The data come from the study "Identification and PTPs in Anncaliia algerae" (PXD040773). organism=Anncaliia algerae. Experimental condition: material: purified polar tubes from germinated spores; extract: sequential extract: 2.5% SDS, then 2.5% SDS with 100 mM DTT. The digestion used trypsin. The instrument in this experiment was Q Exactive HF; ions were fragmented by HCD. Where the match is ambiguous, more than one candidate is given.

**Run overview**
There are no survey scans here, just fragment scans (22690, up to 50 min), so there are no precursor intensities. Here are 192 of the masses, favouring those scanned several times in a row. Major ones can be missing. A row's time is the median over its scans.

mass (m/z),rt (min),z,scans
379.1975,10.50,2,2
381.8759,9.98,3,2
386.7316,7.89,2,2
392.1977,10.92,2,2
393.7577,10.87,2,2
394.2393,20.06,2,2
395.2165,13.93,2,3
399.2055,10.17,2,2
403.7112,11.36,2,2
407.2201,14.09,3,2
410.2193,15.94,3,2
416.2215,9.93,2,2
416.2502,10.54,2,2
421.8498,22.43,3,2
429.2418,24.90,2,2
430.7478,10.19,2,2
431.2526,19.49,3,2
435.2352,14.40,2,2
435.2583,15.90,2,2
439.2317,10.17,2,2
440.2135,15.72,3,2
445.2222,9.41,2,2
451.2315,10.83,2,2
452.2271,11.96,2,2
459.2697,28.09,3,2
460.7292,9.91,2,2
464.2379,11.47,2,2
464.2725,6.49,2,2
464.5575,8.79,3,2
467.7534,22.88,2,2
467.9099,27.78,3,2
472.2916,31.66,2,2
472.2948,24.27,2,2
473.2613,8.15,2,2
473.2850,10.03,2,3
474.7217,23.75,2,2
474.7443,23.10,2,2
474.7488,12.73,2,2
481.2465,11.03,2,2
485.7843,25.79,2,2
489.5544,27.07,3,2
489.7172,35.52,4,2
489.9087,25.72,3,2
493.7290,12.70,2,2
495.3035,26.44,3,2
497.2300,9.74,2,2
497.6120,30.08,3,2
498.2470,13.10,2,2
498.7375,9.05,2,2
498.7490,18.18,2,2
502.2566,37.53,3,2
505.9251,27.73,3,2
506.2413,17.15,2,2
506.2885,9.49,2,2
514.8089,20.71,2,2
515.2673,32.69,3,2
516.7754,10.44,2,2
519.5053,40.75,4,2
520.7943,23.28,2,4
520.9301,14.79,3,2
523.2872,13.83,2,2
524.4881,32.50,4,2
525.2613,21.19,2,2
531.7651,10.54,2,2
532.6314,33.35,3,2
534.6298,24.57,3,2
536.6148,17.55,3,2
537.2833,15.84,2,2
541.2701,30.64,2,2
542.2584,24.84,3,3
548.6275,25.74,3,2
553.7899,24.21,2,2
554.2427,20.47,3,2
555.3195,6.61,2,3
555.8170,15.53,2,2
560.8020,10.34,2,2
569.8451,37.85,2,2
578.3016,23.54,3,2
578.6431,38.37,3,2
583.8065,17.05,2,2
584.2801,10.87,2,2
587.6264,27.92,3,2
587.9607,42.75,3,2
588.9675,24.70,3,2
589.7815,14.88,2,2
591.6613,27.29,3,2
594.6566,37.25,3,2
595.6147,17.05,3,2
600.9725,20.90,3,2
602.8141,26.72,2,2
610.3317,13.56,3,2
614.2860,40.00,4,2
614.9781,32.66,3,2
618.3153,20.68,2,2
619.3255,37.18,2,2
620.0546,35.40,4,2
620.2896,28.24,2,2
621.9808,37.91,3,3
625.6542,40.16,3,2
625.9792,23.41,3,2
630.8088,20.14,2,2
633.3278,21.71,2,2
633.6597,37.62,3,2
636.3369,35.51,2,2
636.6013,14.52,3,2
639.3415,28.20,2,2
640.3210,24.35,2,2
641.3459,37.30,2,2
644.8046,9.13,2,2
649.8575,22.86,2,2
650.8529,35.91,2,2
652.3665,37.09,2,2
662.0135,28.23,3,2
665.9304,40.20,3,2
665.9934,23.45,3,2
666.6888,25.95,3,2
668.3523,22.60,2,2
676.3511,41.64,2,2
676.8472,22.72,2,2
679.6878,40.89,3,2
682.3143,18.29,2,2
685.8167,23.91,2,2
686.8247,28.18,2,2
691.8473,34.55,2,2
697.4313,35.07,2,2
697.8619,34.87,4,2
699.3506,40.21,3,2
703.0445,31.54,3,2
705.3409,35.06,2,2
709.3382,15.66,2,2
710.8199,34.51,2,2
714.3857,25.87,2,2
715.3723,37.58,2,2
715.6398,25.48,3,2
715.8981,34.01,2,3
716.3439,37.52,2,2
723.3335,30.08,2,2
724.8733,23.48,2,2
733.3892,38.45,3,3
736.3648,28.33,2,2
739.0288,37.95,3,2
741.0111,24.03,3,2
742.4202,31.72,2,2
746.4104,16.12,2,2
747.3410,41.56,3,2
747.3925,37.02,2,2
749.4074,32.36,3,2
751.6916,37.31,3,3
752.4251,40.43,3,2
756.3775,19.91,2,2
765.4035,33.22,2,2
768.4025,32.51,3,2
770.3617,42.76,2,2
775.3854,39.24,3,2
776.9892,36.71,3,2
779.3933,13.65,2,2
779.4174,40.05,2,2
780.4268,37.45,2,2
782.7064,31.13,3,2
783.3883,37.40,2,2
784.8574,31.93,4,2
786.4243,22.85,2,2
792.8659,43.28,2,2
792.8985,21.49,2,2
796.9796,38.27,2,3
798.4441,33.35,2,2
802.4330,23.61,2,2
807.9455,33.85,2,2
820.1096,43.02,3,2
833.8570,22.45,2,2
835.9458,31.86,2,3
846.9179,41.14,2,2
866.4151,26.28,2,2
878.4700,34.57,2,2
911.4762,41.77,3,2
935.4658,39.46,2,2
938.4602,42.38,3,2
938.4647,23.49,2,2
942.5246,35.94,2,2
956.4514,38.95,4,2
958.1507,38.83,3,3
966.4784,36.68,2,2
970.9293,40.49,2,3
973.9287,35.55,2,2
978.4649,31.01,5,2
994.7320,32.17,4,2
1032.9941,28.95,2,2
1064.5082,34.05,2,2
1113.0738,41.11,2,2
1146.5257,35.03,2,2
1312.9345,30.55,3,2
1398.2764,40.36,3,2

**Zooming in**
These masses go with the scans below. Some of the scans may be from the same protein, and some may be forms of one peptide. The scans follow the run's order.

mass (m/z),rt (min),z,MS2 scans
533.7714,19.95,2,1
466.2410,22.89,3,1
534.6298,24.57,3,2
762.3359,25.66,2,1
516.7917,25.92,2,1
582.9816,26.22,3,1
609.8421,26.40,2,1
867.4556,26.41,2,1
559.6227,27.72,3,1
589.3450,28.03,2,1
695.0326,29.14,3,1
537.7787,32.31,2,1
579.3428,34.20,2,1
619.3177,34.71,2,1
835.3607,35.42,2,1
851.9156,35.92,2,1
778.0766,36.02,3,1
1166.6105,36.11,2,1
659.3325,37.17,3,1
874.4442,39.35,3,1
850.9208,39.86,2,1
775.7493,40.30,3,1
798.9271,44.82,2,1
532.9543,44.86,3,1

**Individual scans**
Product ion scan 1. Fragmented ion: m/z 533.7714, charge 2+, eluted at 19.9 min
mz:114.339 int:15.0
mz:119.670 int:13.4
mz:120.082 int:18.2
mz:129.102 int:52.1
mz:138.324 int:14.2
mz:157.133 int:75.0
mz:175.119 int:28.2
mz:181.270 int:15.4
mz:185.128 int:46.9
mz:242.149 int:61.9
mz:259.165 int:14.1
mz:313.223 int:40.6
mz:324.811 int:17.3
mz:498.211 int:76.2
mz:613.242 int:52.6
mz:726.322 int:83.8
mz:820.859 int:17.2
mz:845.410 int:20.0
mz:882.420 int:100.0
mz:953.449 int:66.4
Possible peptides:
#1 IAGVIDYC(cam)R (confident)
Ions assigned: 157.133 -> a2, 175.119 -> y1, 185.128 -> b2, 242.149 -> b3, 498.211 -> y3, 613.242 -> y4, 726.322 -> y5, 882.420 -> y7, 953.449 -> y8

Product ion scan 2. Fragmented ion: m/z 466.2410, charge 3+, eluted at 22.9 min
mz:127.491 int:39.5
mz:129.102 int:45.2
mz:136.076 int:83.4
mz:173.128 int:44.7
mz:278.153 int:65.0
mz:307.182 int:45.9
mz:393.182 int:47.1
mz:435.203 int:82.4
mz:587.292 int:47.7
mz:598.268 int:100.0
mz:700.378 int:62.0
Possible peptides:
#1 IRDAMLVYMER (probable)
Ions assigned: 136.076 -> imm Y, 435.203 -> y3, 587.292 -> b5, 598.268 -> y4, 700.378 -> b6

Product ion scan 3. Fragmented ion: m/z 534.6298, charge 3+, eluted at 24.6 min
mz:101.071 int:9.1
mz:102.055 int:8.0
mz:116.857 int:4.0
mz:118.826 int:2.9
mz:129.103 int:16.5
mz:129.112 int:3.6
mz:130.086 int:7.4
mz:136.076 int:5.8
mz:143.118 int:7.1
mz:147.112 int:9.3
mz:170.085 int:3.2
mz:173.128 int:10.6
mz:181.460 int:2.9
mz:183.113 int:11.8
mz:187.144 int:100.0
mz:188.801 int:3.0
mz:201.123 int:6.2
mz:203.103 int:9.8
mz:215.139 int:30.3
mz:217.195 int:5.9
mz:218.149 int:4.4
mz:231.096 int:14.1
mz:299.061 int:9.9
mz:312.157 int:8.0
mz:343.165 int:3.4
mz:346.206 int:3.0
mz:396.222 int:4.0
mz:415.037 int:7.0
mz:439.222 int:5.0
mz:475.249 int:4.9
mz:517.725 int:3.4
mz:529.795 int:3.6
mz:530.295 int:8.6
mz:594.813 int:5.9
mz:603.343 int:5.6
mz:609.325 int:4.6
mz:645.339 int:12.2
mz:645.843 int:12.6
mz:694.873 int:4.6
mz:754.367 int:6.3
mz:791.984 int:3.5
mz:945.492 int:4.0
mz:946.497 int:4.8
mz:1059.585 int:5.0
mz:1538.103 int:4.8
Possible peptides:
#1 TLVTELDNLKEQAK (confident)
Ions assigned: 101.071 -> imm Q, 102.055 -> imm E, 129.103 -> y1-H2O, 130.086 -> y1-NH3, 147.112 -> y1, 187.144 -> a2, 201.123 -> y2-NH3, 203.103 -> int. TE-CO, 215.139 -> b2, 218.149 -> y2, 231.096 -> int. TE, 346.206 -> y3, 475.249 -> y4, 529.795 -> y9^2, 603.343 -> y5, 945.492 -> y8

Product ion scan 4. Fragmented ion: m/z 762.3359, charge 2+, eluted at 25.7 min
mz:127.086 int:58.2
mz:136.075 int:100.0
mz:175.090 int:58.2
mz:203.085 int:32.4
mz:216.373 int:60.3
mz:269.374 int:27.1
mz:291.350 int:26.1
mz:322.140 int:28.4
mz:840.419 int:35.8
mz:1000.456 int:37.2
Possible peptides:
#1 AMYGTC(cam)LLSC(cam)GYK (likely)
Ions assigned: 136.075 -> imm Y, 175.090 -> a2, 203.085 -> b2, 322.140 -> int. YGT, 840.419 -> y7, 1000.456 -> y8

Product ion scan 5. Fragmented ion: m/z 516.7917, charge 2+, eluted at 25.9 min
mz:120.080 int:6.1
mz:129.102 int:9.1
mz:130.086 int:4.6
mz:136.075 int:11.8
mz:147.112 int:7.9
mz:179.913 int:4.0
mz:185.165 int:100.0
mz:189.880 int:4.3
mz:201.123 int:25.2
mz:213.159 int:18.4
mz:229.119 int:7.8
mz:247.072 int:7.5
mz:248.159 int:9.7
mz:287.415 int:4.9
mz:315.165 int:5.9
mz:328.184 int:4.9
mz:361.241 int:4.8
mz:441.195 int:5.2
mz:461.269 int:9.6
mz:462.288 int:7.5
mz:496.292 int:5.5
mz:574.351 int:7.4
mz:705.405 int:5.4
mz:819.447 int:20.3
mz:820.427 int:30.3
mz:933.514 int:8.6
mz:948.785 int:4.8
Possible peptides:
#1 VIDMISNLK (confident)
Ions assigned: 129.102 -> y1-H2O, 130.086 -> y1-NH3, 147.112 -> y1, 185.165 -> a2, 201.123 -> int. IS, 213.159 -> b2, 229.119 -> int. ID, 247.072 -> int. DM, 315.165 -> int. ISN, 328.184 -> b3, 461.269 -> y4, 574.351 -> y5, 705.405 -> y6, 820.427 -> y7, 933.514 -> y8

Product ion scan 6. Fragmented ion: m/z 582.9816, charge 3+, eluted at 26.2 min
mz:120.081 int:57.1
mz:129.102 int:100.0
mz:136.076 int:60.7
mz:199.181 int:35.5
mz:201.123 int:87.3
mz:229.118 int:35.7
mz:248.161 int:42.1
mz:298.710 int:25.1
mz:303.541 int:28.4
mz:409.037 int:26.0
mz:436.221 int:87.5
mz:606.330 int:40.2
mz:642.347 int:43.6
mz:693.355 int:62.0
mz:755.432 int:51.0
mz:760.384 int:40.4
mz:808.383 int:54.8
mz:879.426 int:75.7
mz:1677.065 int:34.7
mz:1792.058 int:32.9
Possible peptides:
#1 VEGDKLIIADSGIGMTK (confident)
Ions assigned: 129.102 -> y1-H2O, 201.123 -> a2, 229.118 -> b2, 248.161 -> y2, 436.221 -> y4, 606.330 -> y6, 642.347 -> b6, 693.355 -> y7, 755.432 -> b7, 808.383 -> y8, 879.426 -> y9

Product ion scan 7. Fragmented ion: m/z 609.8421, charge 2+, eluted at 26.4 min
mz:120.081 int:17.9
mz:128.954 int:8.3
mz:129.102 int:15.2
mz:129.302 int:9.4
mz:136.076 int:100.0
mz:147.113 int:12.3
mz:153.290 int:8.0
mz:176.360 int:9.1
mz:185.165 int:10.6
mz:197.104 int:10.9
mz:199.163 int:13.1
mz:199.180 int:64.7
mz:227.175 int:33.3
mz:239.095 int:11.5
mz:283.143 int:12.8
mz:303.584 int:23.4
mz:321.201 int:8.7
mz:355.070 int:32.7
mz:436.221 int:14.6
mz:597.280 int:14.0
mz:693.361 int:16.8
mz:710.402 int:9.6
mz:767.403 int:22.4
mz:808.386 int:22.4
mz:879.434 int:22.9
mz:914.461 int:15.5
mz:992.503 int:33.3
Relative to scan 6, this peptide measures about 528.25 Da lighter. Recurring here: scan 6's y4, y7, y8 and y9. Moved by the same mass: that scan's b7 to 227.175 (b2 here).
Possible peptides:
#1 LIIADSGIGMTK (confident)
Ions assigned: 129.102 -> y1-H2O, 147.113 -> y1, 199.180 -> a2, 227.175 -> b2, 436.221 -> y4, 693.361 -> y7, 808.386 -> y8, 879.434 -> y9, 992.503 -> y10

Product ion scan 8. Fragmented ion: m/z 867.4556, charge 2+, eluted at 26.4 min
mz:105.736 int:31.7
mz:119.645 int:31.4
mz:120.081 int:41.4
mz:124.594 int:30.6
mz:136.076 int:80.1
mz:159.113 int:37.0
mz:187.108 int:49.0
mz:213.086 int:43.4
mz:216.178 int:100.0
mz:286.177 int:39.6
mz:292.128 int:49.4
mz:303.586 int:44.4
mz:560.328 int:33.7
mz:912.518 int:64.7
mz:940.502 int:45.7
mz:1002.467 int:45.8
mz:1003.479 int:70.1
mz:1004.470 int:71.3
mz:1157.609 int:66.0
Possible peptides:
#1 SVVYQASSPDEVAIIR (probable)
Ions assigned: 136.076 -> imm Y, 159.113 -> a2, 187.108 -> b2, 286.177 -> b3, 912.518 -> y8, 1157.609 -> y11

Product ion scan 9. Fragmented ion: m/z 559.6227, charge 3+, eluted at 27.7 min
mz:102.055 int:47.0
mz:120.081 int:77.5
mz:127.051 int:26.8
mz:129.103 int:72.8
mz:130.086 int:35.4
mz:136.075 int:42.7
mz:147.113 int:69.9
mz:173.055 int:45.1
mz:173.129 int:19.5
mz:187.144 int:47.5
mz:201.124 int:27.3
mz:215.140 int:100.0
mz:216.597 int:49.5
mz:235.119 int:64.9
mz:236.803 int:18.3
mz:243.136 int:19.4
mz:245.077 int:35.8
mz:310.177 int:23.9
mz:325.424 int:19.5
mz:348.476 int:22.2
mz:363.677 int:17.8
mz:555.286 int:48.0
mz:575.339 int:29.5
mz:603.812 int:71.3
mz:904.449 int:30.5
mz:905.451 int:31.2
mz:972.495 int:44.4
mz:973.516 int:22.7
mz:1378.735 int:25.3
Possible peptides:
#1 IEDIPHAELTTFYK (confident)
Ions assigned: 102.055 -> imm E, 120.081 -> imm F, 129.103 -> y1-H2O, 130.086 -> y1-NH3, 136.075 -> imm Y, 147.113 -> y1, 215.140 -> a2, 235.119 -> int. PH, 243.136 -> b2, 245.077 -> int. ED, 310.177 -> y2, 555.286 -> y9^2, 603.812 -> y10^2, 972.495 -> y8

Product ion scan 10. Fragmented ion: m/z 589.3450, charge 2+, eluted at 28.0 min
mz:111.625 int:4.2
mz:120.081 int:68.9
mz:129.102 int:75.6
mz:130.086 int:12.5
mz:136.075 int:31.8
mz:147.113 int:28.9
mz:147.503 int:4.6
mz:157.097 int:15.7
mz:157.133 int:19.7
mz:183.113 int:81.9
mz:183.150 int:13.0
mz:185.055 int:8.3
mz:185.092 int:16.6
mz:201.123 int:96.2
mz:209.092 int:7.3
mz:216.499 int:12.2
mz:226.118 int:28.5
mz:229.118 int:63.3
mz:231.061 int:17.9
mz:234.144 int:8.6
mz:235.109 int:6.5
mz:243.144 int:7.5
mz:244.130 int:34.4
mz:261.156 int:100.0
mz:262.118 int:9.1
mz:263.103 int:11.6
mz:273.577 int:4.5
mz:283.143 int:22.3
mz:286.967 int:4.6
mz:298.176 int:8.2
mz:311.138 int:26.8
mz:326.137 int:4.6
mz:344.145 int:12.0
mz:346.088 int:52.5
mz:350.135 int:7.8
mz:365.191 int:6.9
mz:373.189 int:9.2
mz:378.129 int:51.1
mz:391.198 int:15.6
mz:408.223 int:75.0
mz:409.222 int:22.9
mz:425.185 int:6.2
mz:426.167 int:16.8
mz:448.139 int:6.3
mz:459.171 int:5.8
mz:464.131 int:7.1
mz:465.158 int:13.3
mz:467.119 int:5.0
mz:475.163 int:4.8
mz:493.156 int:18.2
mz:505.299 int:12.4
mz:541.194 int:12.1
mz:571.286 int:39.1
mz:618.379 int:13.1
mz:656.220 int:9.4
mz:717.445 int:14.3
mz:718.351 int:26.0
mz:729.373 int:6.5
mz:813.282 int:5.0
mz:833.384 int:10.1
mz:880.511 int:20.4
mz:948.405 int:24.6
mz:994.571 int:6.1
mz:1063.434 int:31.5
Possible peptides:
#1 SPIYVITGLSK (probable)
Ions assigned: 129.102 -> y1-H2O, 130.086 -> y1-NH3, 136.075 -> imm Y, 147.113 -> y1, 157.097 -> a2, 185.092 -> b2, 234.144 -> y2, 298.176 -> b3, 505.299 -> y5, 618.379 -> y6, 717.445 -> y7, 880.511 -> y8

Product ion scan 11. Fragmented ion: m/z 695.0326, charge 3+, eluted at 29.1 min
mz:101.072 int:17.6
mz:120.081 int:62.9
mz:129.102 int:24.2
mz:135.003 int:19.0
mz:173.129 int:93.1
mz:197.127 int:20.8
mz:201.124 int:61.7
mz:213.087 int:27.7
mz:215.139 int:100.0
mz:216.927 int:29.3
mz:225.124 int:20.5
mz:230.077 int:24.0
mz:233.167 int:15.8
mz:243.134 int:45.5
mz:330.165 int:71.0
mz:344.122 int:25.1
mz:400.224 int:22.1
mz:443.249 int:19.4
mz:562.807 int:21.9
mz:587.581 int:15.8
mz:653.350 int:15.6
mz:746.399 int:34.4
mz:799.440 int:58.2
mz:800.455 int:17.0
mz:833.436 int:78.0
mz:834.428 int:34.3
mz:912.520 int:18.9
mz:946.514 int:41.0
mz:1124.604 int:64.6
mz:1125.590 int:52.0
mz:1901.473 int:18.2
Possible peptides:
#1 EILFDNNIPDIPQANNKK (possible)
Ions assigned: 101.072 -> imm Q, 120.081 -> imm F, 129.102 -> y1-H2O, 215.139 -> a2, 225.124 -> b2-H2O, 243.134 -> b2, 344.122 -> int. DNN, 400.224 -> y7^2, 562.807 -> y10^2, 799.440 -> y7, 912.520 -> y8, 1124.604 -> y10

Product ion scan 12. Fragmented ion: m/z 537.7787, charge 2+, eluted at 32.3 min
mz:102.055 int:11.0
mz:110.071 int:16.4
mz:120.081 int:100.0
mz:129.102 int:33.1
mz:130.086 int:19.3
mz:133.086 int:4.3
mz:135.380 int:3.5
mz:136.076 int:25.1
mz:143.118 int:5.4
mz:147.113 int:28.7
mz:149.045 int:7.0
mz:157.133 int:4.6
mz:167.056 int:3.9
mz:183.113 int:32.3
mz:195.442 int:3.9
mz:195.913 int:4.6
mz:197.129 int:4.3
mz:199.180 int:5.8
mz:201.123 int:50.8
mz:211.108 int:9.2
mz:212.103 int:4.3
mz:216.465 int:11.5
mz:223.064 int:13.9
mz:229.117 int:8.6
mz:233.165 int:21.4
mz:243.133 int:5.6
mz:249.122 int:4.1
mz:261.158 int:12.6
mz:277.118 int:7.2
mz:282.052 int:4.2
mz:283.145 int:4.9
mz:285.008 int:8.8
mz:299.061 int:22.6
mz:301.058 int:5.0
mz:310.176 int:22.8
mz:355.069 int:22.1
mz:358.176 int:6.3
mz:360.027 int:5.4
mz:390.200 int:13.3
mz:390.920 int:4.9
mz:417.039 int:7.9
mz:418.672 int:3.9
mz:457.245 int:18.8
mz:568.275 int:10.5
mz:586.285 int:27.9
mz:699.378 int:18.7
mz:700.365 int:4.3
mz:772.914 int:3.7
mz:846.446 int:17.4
Possible peptides:
#1 EVFLEFYK (confident)
Ions assigned: 102.055 -> a1, 120.081 -> imm F, 129.102 -> y1-H2O, 130.086 -> y1-NH3, 136.076 -> imm Y, 147.113 -> y1, 201.123 -> a2, 211.108 -> b2-H2O, 229.117 -> b2, 233.165 -> int. FL-CO, 243.133 -> int. LE, 249.122 -> int. EF-CO, 261.158 -> int. FL, 277.118 -> int. EF, 310.176 -> y2, 358.176 -> b3-H2O, 390.200 -> int. FLE, 457.245 -> y3, 568.275 -> y4-H2O, 586.285 -> y4, 699.378 -> y5, 846.446 -> y6

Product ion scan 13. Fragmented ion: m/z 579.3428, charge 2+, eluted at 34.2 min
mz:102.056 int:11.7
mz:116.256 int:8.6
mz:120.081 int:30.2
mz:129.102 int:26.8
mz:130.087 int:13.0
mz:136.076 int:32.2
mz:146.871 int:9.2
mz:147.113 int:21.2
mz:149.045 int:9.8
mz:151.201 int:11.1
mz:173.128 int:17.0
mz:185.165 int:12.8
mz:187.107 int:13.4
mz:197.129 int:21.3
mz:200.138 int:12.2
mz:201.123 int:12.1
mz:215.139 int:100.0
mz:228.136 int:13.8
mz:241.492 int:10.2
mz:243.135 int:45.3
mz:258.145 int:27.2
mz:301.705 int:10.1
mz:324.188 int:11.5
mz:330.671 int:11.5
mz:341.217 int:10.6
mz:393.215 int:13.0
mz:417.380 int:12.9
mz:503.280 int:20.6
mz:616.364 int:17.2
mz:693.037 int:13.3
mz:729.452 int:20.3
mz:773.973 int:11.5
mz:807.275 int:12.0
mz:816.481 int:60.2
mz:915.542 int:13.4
Possible peptides:
#1 ELVSLLNLEK (confident)
Ions assigned: 102.056 -> a1, 129.102 -> y1-H2O, 130.087 -> y1-NH3, 147.113 -> y1, 173.128 -> int. SL-CO, 187.107 -> int. VS, 200.138 -> int. LN-CO, 201.123 -> int. SL, 215.139 -> a2, 228.136 -> int. LN, 243.135 -> b2, 258.145 -> y2-H2O, 324.188 -> b3-H2O, 341.217 -> int. LLN, 503.280 -> y4, 616.364 -> y5, 729.452 -> y6, 816.481 -> y7, 915.542 -> y8

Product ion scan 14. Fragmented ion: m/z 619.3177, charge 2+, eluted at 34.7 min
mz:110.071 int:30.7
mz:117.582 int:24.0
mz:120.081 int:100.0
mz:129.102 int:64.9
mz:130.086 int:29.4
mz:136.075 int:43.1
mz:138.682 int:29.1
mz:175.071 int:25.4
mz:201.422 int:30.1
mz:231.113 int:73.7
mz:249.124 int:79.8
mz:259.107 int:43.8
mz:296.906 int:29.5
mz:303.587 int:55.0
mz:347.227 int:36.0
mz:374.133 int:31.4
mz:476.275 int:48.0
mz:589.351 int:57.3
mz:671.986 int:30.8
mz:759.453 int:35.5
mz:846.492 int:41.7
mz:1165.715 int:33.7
Possible peptides:
#1 EFDSGLLESLK (confident)
Ions assigned: 120.081 -> imm F, 129.102 -> y1-H2O, 130.086 -> y1-NH3, 249.124 -> a2, 259.107 -> b2-H2O, 347.227 -> y3, 374.133 -> b3-H2O, 476.275 -> y4, 589.351 -> y5, 759.453 -> y7, 846.492 -> y8

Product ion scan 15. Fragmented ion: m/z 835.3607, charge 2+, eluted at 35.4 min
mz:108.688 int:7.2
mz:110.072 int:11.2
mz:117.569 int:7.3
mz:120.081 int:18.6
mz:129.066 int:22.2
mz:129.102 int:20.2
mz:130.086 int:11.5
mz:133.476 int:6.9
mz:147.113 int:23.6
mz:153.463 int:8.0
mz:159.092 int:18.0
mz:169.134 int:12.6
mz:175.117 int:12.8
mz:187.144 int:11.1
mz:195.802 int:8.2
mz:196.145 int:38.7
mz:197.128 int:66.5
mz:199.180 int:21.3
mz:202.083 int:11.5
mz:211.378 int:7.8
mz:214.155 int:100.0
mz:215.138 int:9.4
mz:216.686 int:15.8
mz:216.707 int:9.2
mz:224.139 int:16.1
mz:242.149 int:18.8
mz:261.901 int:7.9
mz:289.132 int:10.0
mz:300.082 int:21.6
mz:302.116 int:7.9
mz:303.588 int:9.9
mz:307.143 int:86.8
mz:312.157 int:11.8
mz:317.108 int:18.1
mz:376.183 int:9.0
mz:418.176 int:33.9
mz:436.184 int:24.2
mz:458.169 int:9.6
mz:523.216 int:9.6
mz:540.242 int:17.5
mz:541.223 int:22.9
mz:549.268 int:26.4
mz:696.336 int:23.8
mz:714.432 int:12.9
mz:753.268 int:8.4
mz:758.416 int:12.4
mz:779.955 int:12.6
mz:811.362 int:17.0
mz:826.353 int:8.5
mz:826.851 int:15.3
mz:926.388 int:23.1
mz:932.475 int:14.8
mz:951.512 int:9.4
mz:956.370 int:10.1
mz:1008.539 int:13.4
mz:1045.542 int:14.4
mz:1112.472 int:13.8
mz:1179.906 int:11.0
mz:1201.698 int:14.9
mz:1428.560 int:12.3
Possible peptides:
#1 QISNDWDDFLEC(cam)K (confident)
Ions assigned: 120.081 -> imm F, 129.102 -> y1-H2O, 130.086 -> y1-NH3, 147.113 -> y1, 159.092 -> imm W, 202.083 -> int. SN, 214.155 -> a2, 224.139 -> b2-H2O, 242.149 -> b2, 289.132 -> y2-H2O, 307.143 -> y2, 312.157 -> b3-NH3, 317.108 -> int. SND, 376.183 -> int. DFL, 418.176 -> y3-H2O, 436.184 -> y3, 540.242 -> b5-H2O, 541.223 -> b5-NH3, 549.268 -> y4, 696.336 -> y5, 811.362 -> y6, 826.353 -> prec-H2O^2, 826.851 -> prec-NH3^2, 926.388 -> y7, 956.370 -> b8-H2O, 1112.472 -> y8, 1428.560 -> y11

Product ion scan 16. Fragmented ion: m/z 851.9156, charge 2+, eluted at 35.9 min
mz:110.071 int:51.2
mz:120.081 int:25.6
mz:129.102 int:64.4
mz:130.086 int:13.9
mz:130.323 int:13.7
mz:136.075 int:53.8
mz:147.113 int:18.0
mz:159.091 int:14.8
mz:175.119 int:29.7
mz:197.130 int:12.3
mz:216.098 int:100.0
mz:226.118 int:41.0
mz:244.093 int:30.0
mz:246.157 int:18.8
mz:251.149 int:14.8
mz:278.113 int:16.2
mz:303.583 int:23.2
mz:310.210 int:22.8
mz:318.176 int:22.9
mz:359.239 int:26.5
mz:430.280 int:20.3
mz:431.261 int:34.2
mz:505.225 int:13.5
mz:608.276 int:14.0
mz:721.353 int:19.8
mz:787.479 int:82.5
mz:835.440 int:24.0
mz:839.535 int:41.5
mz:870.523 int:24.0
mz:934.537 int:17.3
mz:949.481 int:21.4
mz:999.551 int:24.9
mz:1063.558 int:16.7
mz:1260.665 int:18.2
Possible peptides:
#1 TNYNFEM(ox)PFLALAR (confident)
Ions assigned: 120.081 -> imm F, 136.075 -> imm Y, 175.119 -> y1, 216.098 -> b2, 246.157 -> y2, 359.239 -> y3, 430.280 -> y4, 787.479 -> y7, 870.523 -> y8-CH4SO, 1063.558 -> y9

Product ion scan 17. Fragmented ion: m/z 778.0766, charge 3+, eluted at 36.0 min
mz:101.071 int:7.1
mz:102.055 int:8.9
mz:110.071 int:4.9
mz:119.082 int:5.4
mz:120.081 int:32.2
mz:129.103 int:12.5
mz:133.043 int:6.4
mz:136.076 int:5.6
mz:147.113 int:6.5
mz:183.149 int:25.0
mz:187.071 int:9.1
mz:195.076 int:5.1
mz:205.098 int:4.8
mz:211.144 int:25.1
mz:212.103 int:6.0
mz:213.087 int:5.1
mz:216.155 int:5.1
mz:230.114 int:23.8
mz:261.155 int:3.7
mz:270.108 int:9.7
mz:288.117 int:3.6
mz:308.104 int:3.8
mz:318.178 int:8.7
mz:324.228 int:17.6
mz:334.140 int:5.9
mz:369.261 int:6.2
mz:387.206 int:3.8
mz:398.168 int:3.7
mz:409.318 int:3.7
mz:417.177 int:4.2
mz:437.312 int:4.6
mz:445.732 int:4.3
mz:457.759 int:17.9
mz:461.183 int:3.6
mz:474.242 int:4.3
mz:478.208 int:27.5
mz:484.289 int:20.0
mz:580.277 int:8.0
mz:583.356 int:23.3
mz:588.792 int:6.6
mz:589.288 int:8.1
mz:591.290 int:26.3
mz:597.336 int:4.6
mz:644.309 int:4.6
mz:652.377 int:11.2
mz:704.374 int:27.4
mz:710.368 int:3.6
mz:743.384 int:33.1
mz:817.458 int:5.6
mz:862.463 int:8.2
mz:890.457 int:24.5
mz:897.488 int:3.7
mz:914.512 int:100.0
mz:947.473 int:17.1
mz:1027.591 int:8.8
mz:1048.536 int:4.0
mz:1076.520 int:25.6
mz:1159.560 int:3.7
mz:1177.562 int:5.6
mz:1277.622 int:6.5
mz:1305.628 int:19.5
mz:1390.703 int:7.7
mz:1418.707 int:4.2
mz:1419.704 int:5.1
Possible peptides:
#1 RIVDVC(cam)FGETQIPIILC(cam)GNK (confident)
Ions assigned: 101.071 -> imm Q, 102.055 -> imm E, 120.081 -> imm F, 129.103 -> y1-H2O, 133.043 -> imm C(cam), 147.113 -> y1, 183.149 -> int. IP-CO, 187.071 -> int. GE, 205.098 -> int. FG, 211.144 -> int. IP, 212.103 -> int. TQ-H2O, 230.114 -> int. TQ, 261.155 -> y2, 270.108 -> int. GET-H2O, 288.117 -> int. GET, 308.104 -> int. C(cam)F, 318.178 -> y3, 324.228 -> int. IPI, 334.140 -> int. FGE, 369.261 -> b3, 387.206 -> int. ILC(cam), 437.312 -> int. IPII, 445.732 -> b7^2, 457.759 -> y8^2, 461.183 -> y4-NH3, 474.242 -> b8^2, 478.208 -> y4, 484.289 -> b4, 580.277 -> b10-H2O^2, 583.356 -> b5, 589.288 -> b10^2, 591.290 -> y5, 644.309 -> b11-H2O^2, 704.374 -> y6, 743.384 -> b6, 817.458 -> y7, 862.463 -> b15-H2O^2, 890.457 -> b7, 897.488 -> y8-NH3, 914.512 -> y8, 947.473 -> b8, 1027.591 -> y9, 1076.520 -> b9, 1159.560 -> b10-H2O, 1177.562 -> b10, 1277.622 -> a11, 1305.628 -> b11, 1418.707 -> b12, 1419.704 -> b12 M+1

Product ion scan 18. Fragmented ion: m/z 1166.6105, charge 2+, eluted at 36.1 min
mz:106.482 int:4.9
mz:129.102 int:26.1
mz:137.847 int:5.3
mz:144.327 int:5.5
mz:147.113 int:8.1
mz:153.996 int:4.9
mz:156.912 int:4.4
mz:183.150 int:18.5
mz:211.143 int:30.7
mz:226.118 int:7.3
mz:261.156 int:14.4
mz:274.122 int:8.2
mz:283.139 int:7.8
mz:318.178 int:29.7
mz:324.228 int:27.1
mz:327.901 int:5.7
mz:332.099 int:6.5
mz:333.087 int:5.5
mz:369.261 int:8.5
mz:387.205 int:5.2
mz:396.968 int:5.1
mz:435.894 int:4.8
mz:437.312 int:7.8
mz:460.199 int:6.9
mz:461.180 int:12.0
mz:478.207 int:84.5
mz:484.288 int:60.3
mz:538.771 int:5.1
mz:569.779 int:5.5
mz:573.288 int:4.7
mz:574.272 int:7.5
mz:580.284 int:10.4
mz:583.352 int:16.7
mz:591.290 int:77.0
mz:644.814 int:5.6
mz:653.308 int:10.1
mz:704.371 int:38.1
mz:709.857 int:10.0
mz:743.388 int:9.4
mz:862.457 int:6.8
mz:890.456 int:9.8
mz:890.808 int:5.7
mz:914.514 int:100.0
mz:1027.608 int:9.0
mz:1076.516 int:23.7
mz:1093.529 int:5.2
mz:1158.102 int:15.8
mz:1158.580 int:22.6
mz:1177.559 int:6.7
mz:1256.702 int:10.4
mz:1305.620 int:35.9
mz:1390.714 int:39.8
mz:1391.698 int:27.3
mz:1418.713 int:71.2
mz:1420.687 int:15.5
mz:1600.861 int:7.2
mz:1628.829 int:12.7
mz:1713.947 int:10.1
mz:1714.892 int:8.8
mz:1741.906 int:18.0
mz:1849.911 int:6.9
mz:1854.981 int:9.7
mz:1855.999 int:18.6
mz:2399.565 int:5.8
The same neutral mass as scan 17, in a different charge state and at about the same time. The peaks in common include scan 17's y1, y2, y3, y4, y5, y6, y8 and y9.
Possible peptides:
#1 RIVDVC(cam)FGETQIPIILC(cam)GNK (confident)
Ions assigned: 129.102 -> y1-H2O, 147.113 -> y1, 183.150 -> int. IP-CO, 211.143 -> int. IP, 261.156 -> y2, 274.122 -> int. LC(cam), 318.178 -> y3, 324.228 -> int. IPI, 332.099 -> int. C(cam)GN, 369.261 -> b3, 387.205 -> int. ILC(cam), 437.312 -> int. IPII, 460.199 -> y4-H2O, 461.180 -> y4-NH3, 478.207 -> y4, 484.288 -> b4, 574.272 -> y5-NH3, 580.284 -> b10-H2O^2, 583.352 -> b5, 591.290 -> y5, 644.814 -> b11-NH3^2, 653.308 -> b11^2, 704.371 -> y6, 709.857 -> b12^2, 743.388 -> b6, 862.457 -> b15-H2O^2, 890.456 -> b7, 914.514 -> y8, 1027.608 -> y9, 1076.516 -> b9, 1158.102 -> prec-NH3^2, 1177.559 -> b10, 1256.702 -> y11, 1305.620 -> b11, 1390.714 -> a12, 1418.713 -> b12, 1628.829 -> b14, 1741.906 -> b15, 1854.981 -> b16, 1855.999 -> b16 M+1

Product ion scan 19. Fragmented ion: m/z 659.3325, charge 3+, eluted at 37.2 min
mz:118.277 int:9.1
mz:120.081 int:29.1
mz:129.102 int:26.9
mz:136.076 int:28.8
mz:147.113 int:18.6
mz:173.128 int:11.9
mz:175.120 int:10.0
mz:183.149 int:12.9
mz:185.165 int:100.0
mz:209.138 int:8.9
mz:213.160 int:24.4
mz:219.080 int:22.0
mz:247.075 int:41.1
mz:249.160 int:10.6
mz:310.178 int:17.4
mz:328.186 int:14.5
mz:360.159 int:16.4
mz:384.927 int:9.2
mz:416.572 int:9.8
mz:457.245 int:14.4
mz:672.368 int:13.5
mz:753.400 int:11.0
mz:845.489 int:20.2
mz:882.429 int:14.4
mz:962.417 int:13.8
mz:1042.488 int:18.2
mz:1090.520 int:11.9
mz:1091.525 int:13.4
Against scan 5, this peptide measures about 943.41 Da heavier. Shared peaks include that scan's b2, b3 and y1.
Possible peptides:
#1 VIDMISNLKDFNEFYK (probable)
Ions assigned: 120.081 -> imm F, 129.102 -> y1-H2O, 136.076 -> imm Y, 147.113 -> y1, 185.165 -> a2, 213.160 -> b2, 219.080 -> int. DM-CO, 247.075 -> int. DM, 310.178 -> y2, 328.186 -> b3, 360.159 -> int. IDM, 457.245 -> y3, 882.429 -> y14^2, 962.417 -> y7, 1090.520 -> y8, 1091.525 -> y8 M+1

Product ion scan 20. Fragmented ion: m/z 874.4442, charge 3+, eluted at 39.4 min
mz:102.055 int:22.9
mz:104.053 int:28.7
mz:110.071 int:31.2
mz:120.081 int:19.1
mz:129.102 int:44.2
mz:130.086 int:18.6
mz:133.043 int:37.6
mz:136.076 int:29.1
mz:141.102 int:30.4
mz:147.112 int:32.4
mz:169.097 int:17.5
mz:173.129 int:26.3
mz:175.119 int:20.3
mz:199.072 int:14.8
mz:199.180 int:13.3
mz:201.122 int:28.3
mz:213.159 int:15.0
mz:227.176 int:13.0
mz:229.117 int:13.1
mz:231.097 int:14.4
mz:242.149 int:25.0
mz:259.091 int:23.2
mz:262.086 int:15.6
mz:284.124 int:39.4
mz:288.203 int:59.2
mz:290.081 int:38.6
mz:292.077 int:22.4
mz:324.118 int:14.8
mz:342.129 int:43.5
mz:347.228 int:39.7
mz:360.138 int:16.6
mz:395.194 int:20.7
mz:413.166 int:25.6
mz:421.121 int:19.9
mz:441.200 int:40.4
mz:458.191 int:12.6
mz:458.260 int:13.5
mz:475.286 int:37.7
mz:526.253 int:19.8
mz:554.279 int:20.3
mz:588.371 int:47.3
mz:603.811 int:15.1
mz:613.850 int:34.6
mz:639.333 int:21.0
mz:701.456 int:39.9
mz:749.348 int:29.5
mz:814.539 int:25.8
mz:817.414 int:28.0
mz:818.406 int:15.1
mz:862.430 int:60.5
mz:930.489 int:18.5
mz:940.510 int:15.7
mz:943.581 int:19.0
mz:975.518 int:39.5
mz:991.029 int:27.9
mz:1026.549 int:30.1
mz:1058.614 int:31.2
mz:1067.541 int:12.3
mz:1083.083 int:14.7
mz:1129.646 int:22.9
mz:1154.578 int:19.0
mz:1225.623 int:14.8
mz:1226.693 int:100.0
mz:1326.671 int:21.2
Possible peptides:
#1 YKDNEVILMC(cam)EPADELLLQSLK (confident)
Ions assigned: 102.055 -> imm E, 104.053 -> imm M, 129.102 -> y1-H2O, 130.086 -> y1-NH3, 133.043 -> imm C(cam), 136.076 -> imm Y, 147.112 -> y1, 284.124 -> int. PAD, 347.228 -> y3, 413.166 -> int. EPAD, 421.121 -> int. MC(cam)E, 458.191 -> int. DNEV, 458.260 -> y4-NH3, 475.286 -> y4, 526.253 -> int. PADEL, 588.371 -> y5, 613.850 -> y11^2, 639.333 -> int. PADELL, 701.456 -> y6, 749.348 -> b6, 814.539 -> y7, 862.430 -> b7, 943.581 -> y8, 975.518 -> b8, 1058.614 -> y9, 1129.646 -> y10, 1226.693 -> y11

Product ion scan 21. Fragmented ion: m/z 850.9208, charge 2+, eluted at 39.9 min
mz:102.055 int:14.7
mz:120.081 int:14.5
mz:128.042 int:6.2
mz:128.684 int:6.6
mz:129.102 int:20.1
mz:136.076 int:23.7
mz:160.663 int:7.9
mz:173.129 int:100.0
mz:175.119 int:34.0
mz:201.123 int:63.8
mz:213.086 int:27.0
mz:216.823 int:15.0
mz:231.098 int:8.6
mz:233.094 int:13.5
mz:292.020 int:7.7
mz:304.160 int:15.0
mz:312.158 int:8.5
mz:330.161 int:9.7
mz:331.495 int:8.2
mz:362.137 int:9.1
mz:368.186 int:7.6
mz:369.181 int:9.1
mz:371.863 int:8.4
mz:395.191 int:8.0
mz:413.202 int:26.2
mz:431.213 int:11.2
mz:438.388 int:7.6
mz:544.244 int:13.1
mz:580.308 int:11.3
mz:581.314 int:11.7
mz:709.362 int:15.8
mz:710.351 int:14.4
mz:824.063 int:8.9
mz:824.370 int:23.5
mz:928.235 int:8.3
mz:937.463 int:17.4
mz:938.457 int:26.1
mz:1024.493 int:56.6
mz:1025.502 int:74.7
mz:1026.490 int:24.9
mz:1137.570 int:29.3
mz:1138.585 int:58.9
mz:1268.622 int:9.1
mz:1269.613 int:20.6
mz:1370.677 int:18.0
Possible peptides:
#1 SLETMLSLDEYIER as its M+2 isotope (confident)
Ions assigned: 102.055 -> imm E, 136.076 -> imm Y, 173.129 -> a2, 175.119 -> y1, 201.123 -> b2, 213.086 -> int. ET-H2O, 231.098 -> int. ET, 233.094 -> int. TM, 304.160 -> y2, 312.158 -> b3-H2O, 330.161 -> b3, 362.137 -> int. ETM, 413.202 -> b4-H2O, 431.213 -> b4, 544.244 -> b5-H2O, 580.308 -> y4, 581.314 -> y4 M+1, 824.370 -> y6, 937.463 -> y7, 1024.493 -> y8, 1025.502 -> y8 M+1, 1137.570 -> y9, 1268.622 -> y10

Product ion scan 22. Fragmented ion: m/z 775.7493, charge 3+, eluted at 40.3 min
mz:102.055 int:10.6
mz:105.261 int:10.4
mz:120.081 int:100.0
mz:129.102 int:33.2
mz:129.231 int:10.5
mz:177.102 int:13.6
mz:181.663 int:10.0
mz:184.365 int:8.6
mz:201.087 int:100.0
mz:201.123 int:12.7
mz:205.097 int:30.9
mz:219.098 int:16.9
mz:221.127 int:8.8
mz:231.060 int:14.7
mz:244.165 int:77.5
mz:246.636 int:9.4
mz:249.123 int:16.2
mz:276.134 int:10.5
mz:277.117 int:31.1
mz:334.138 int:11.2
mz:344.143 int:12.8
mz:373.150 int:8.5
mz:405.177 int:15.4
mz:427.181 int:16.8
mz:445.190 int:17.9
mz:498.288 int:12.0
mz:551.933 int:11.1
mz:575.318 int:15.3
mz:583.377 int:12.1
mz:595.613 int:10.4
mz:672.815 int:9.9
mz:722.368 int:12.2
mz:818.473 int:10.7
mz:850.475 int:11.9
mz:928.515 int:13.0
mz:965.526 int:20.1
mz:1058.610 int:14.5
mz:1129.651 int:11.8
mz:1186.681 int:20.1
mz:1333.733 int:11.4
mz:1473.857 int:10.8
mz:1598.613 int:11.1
Possible peptides:
#1 DDLTFVSNLNLKPADLPIDPK (probable)
Ions assigned: 120.081 -> imm F, 129.102 -> y1-H2O, 231.060 -> b2, 244.165 -> y2, 344.143 -> b3, 427.181 -> b4-H2O, 445.190 -> b4, 850.475 -> y8-H2O, 965.526 -> y9

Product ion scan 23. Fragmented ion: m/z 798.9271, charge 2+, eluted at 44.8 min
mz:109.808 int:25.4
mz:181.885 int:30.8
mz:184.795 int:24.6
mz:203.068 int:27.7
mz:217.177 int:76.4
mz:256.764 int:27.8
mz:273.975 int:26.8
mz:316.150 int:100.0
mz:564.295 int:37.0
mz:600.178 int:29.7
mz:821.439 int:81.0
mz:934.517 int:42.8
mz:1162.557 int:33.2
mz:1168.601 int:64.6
Possible peptides:
#1 SDLISFLGSIATSGTK (probable)
Ions assigned: 203.068 -> b2, 316.150 -> b3, 564.295 -> y6, 821.439 -> y9, 934.517 -> y10, 1168.601 -> y12

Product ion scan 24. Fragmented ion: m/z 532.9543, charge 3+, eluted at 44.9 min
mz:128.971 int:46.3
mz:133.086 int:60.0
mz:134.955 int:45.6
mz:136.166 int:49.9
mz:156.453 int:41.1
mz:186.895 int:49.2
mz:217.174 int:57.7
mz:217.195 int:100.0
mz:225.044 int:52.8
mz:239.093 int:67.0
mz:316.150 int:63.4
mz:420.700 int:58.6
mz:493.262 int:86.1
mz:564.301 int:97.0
Possible peptides:
#1 SDLISFLGSIATSGTK (possible)
Ions assigned: 316.150 -> b3, 493.262 -> y5, 564.301 -> y6

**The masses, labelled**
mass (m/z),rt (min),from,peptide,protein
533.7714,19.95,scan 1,IAGVIDYC(cam)R,Sorting nexin/Vps5-like C-terminal domain-containing protein (A0A059EY26)
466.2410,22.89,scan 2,IRDAMLVYMER,Sorting nexin/Vps5-like C-terminal domain-containing protein (A0A059EY26)
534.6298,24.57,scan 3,TLVTELDNLKEQAK,Sorting nexin/Vps5-like C-terminal domain-containing protein (A0A059EY26)
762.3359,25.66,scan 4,AMYGTC(cam)LLSC(cam)GYK (uncertain),"Histidine kinase/HSP90-like ATPase domain-containing protein (A0A059F2Q7), if the peptide is right"
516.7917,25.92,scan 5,VIDMISNLK,Histidine kinase/HSP90-like ATPase domain-containing protein (A0A059F2Q7)
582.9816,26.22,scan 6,VEGDKLIIADSGIGMTK,Histidine kinase/HSP90-like ATPase domain-containing protein (A0A059F2Q7)
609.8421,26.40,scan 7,LIIADSGIGMTK,Histidine kinase/HSP90-like ATPase domain-containing protein (A0A059F2Q7)
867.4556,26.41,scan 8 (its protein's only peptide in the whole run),SVVYQASSPDEVAIIR,Uncharacterized protein (A0A059F2P0) (rests on one peptide)
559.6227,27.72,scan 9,IEDIPHAELTTFYK,Histidine kinase/HSP90-like ATPase domain-containing protein (A0A059F2Q7)
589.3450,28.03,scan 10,SPIYVITGLSK,Histidine kinase/HSP90-like ATPase domain-containing protein (A0A059F2Q7)
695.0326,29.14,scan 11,EILFDNNIPDIPQANNKK (uncertain),"Man1/Src1 C-terminal domain-containing protein (A0A059F4E7), if the peptide is right"
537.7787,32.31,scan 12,EVFLEFYK,Man1/Src1 C-terminal domain-containing protein (A0A059F4E7)
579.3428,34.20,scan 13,ELVSLLNLEK,Histidine kinase/HSP90-like ATPase domain-containing protein (A0A059F2Q7)
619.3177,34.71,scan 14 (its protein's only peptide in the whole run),EFDSGLLESLK,Proteasome subunit alpha type (A0A059F4V9) (rests on one peptide)
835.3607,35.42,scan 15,QISNDWDDFLEC(cam)K,Histidine kinase/HSP90-like ATPase domain-containing protein (A0A059F2Q7)
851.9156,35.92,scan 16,TNYNFEM(ox)PFLALAR,GTP-binding nuclear protein (A0A059EYU8)
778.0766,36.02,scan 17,RIVDVC(cam)FGETQIPIILC(cam)GNK,GTP-binding nuclear protein (A0A059EYU8)
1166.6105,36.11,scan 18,RIVDVC(cam)FGETQIPIILC(cam)GNK,GTP-binding nuclear protein (A0A059EYU8)
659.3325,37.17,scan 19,VIDMISNLKDFNEFYK,Histidine kinase/HSP90-like ATPase domain-containing protein (A0A059F2Q7)
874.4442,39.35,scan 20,YKDNEVILMC(cam)EPADELLLQSLK,Histidine kinase/HSP90-like ATPase domain-containing protein (A0A059F2Q7)
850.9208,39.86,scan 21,SLETMLSLDEYIER as its M+2 isotope,Histidine kinase/HSP90-like ATPase domain-containing protein (A0A059F2Q7)
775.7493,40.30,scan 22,DDLTFVSNLNLKPADLPIDPK,GTP-binding nuclear protein (A0A059EYU8)
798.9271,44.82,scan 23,SDLISFLGSIATSGTK,Histidine kinase/HSP90-like ATPase domain-containing protein (A0A059F2Q7)
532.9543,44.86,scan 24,SDLISFLGSIATSGTK (uncertain),"Histidine kinase/HSP90-like ATPase domain-containing protein (A0A059F2Q7), if the peptide is right"

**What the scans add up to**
- Scans 1, 2 and 3: 3 peptides of Sorting nexin/Vps5-like C-terminal domain-containing protein (H312_02974, A0A059EY26). These scans cover residues 39-49 and 128-150 of its 236 residues.
- Scans 5, 6, 7, 9, 10, 13, 15, 19, 20, 21 and 23: 11 peptides of Histidine kinase/HSP90-like ATPase domain-containing protein (H312_01324, A0A059F2Q7). These scans cover residues 67-99, 272-298, 390-405, 432-445, 476-486, 498-519 and 545-554 of its 666 residues. Scans 4 and 24 may belong here too.
- Scans 16, 17, 18 and 22: 3 peptides of GTP-binding nuclear protein (H312_02708, A0A059EYU8). These scans cover residues 105-124, 155-168 and 174-194 of its 222 residues.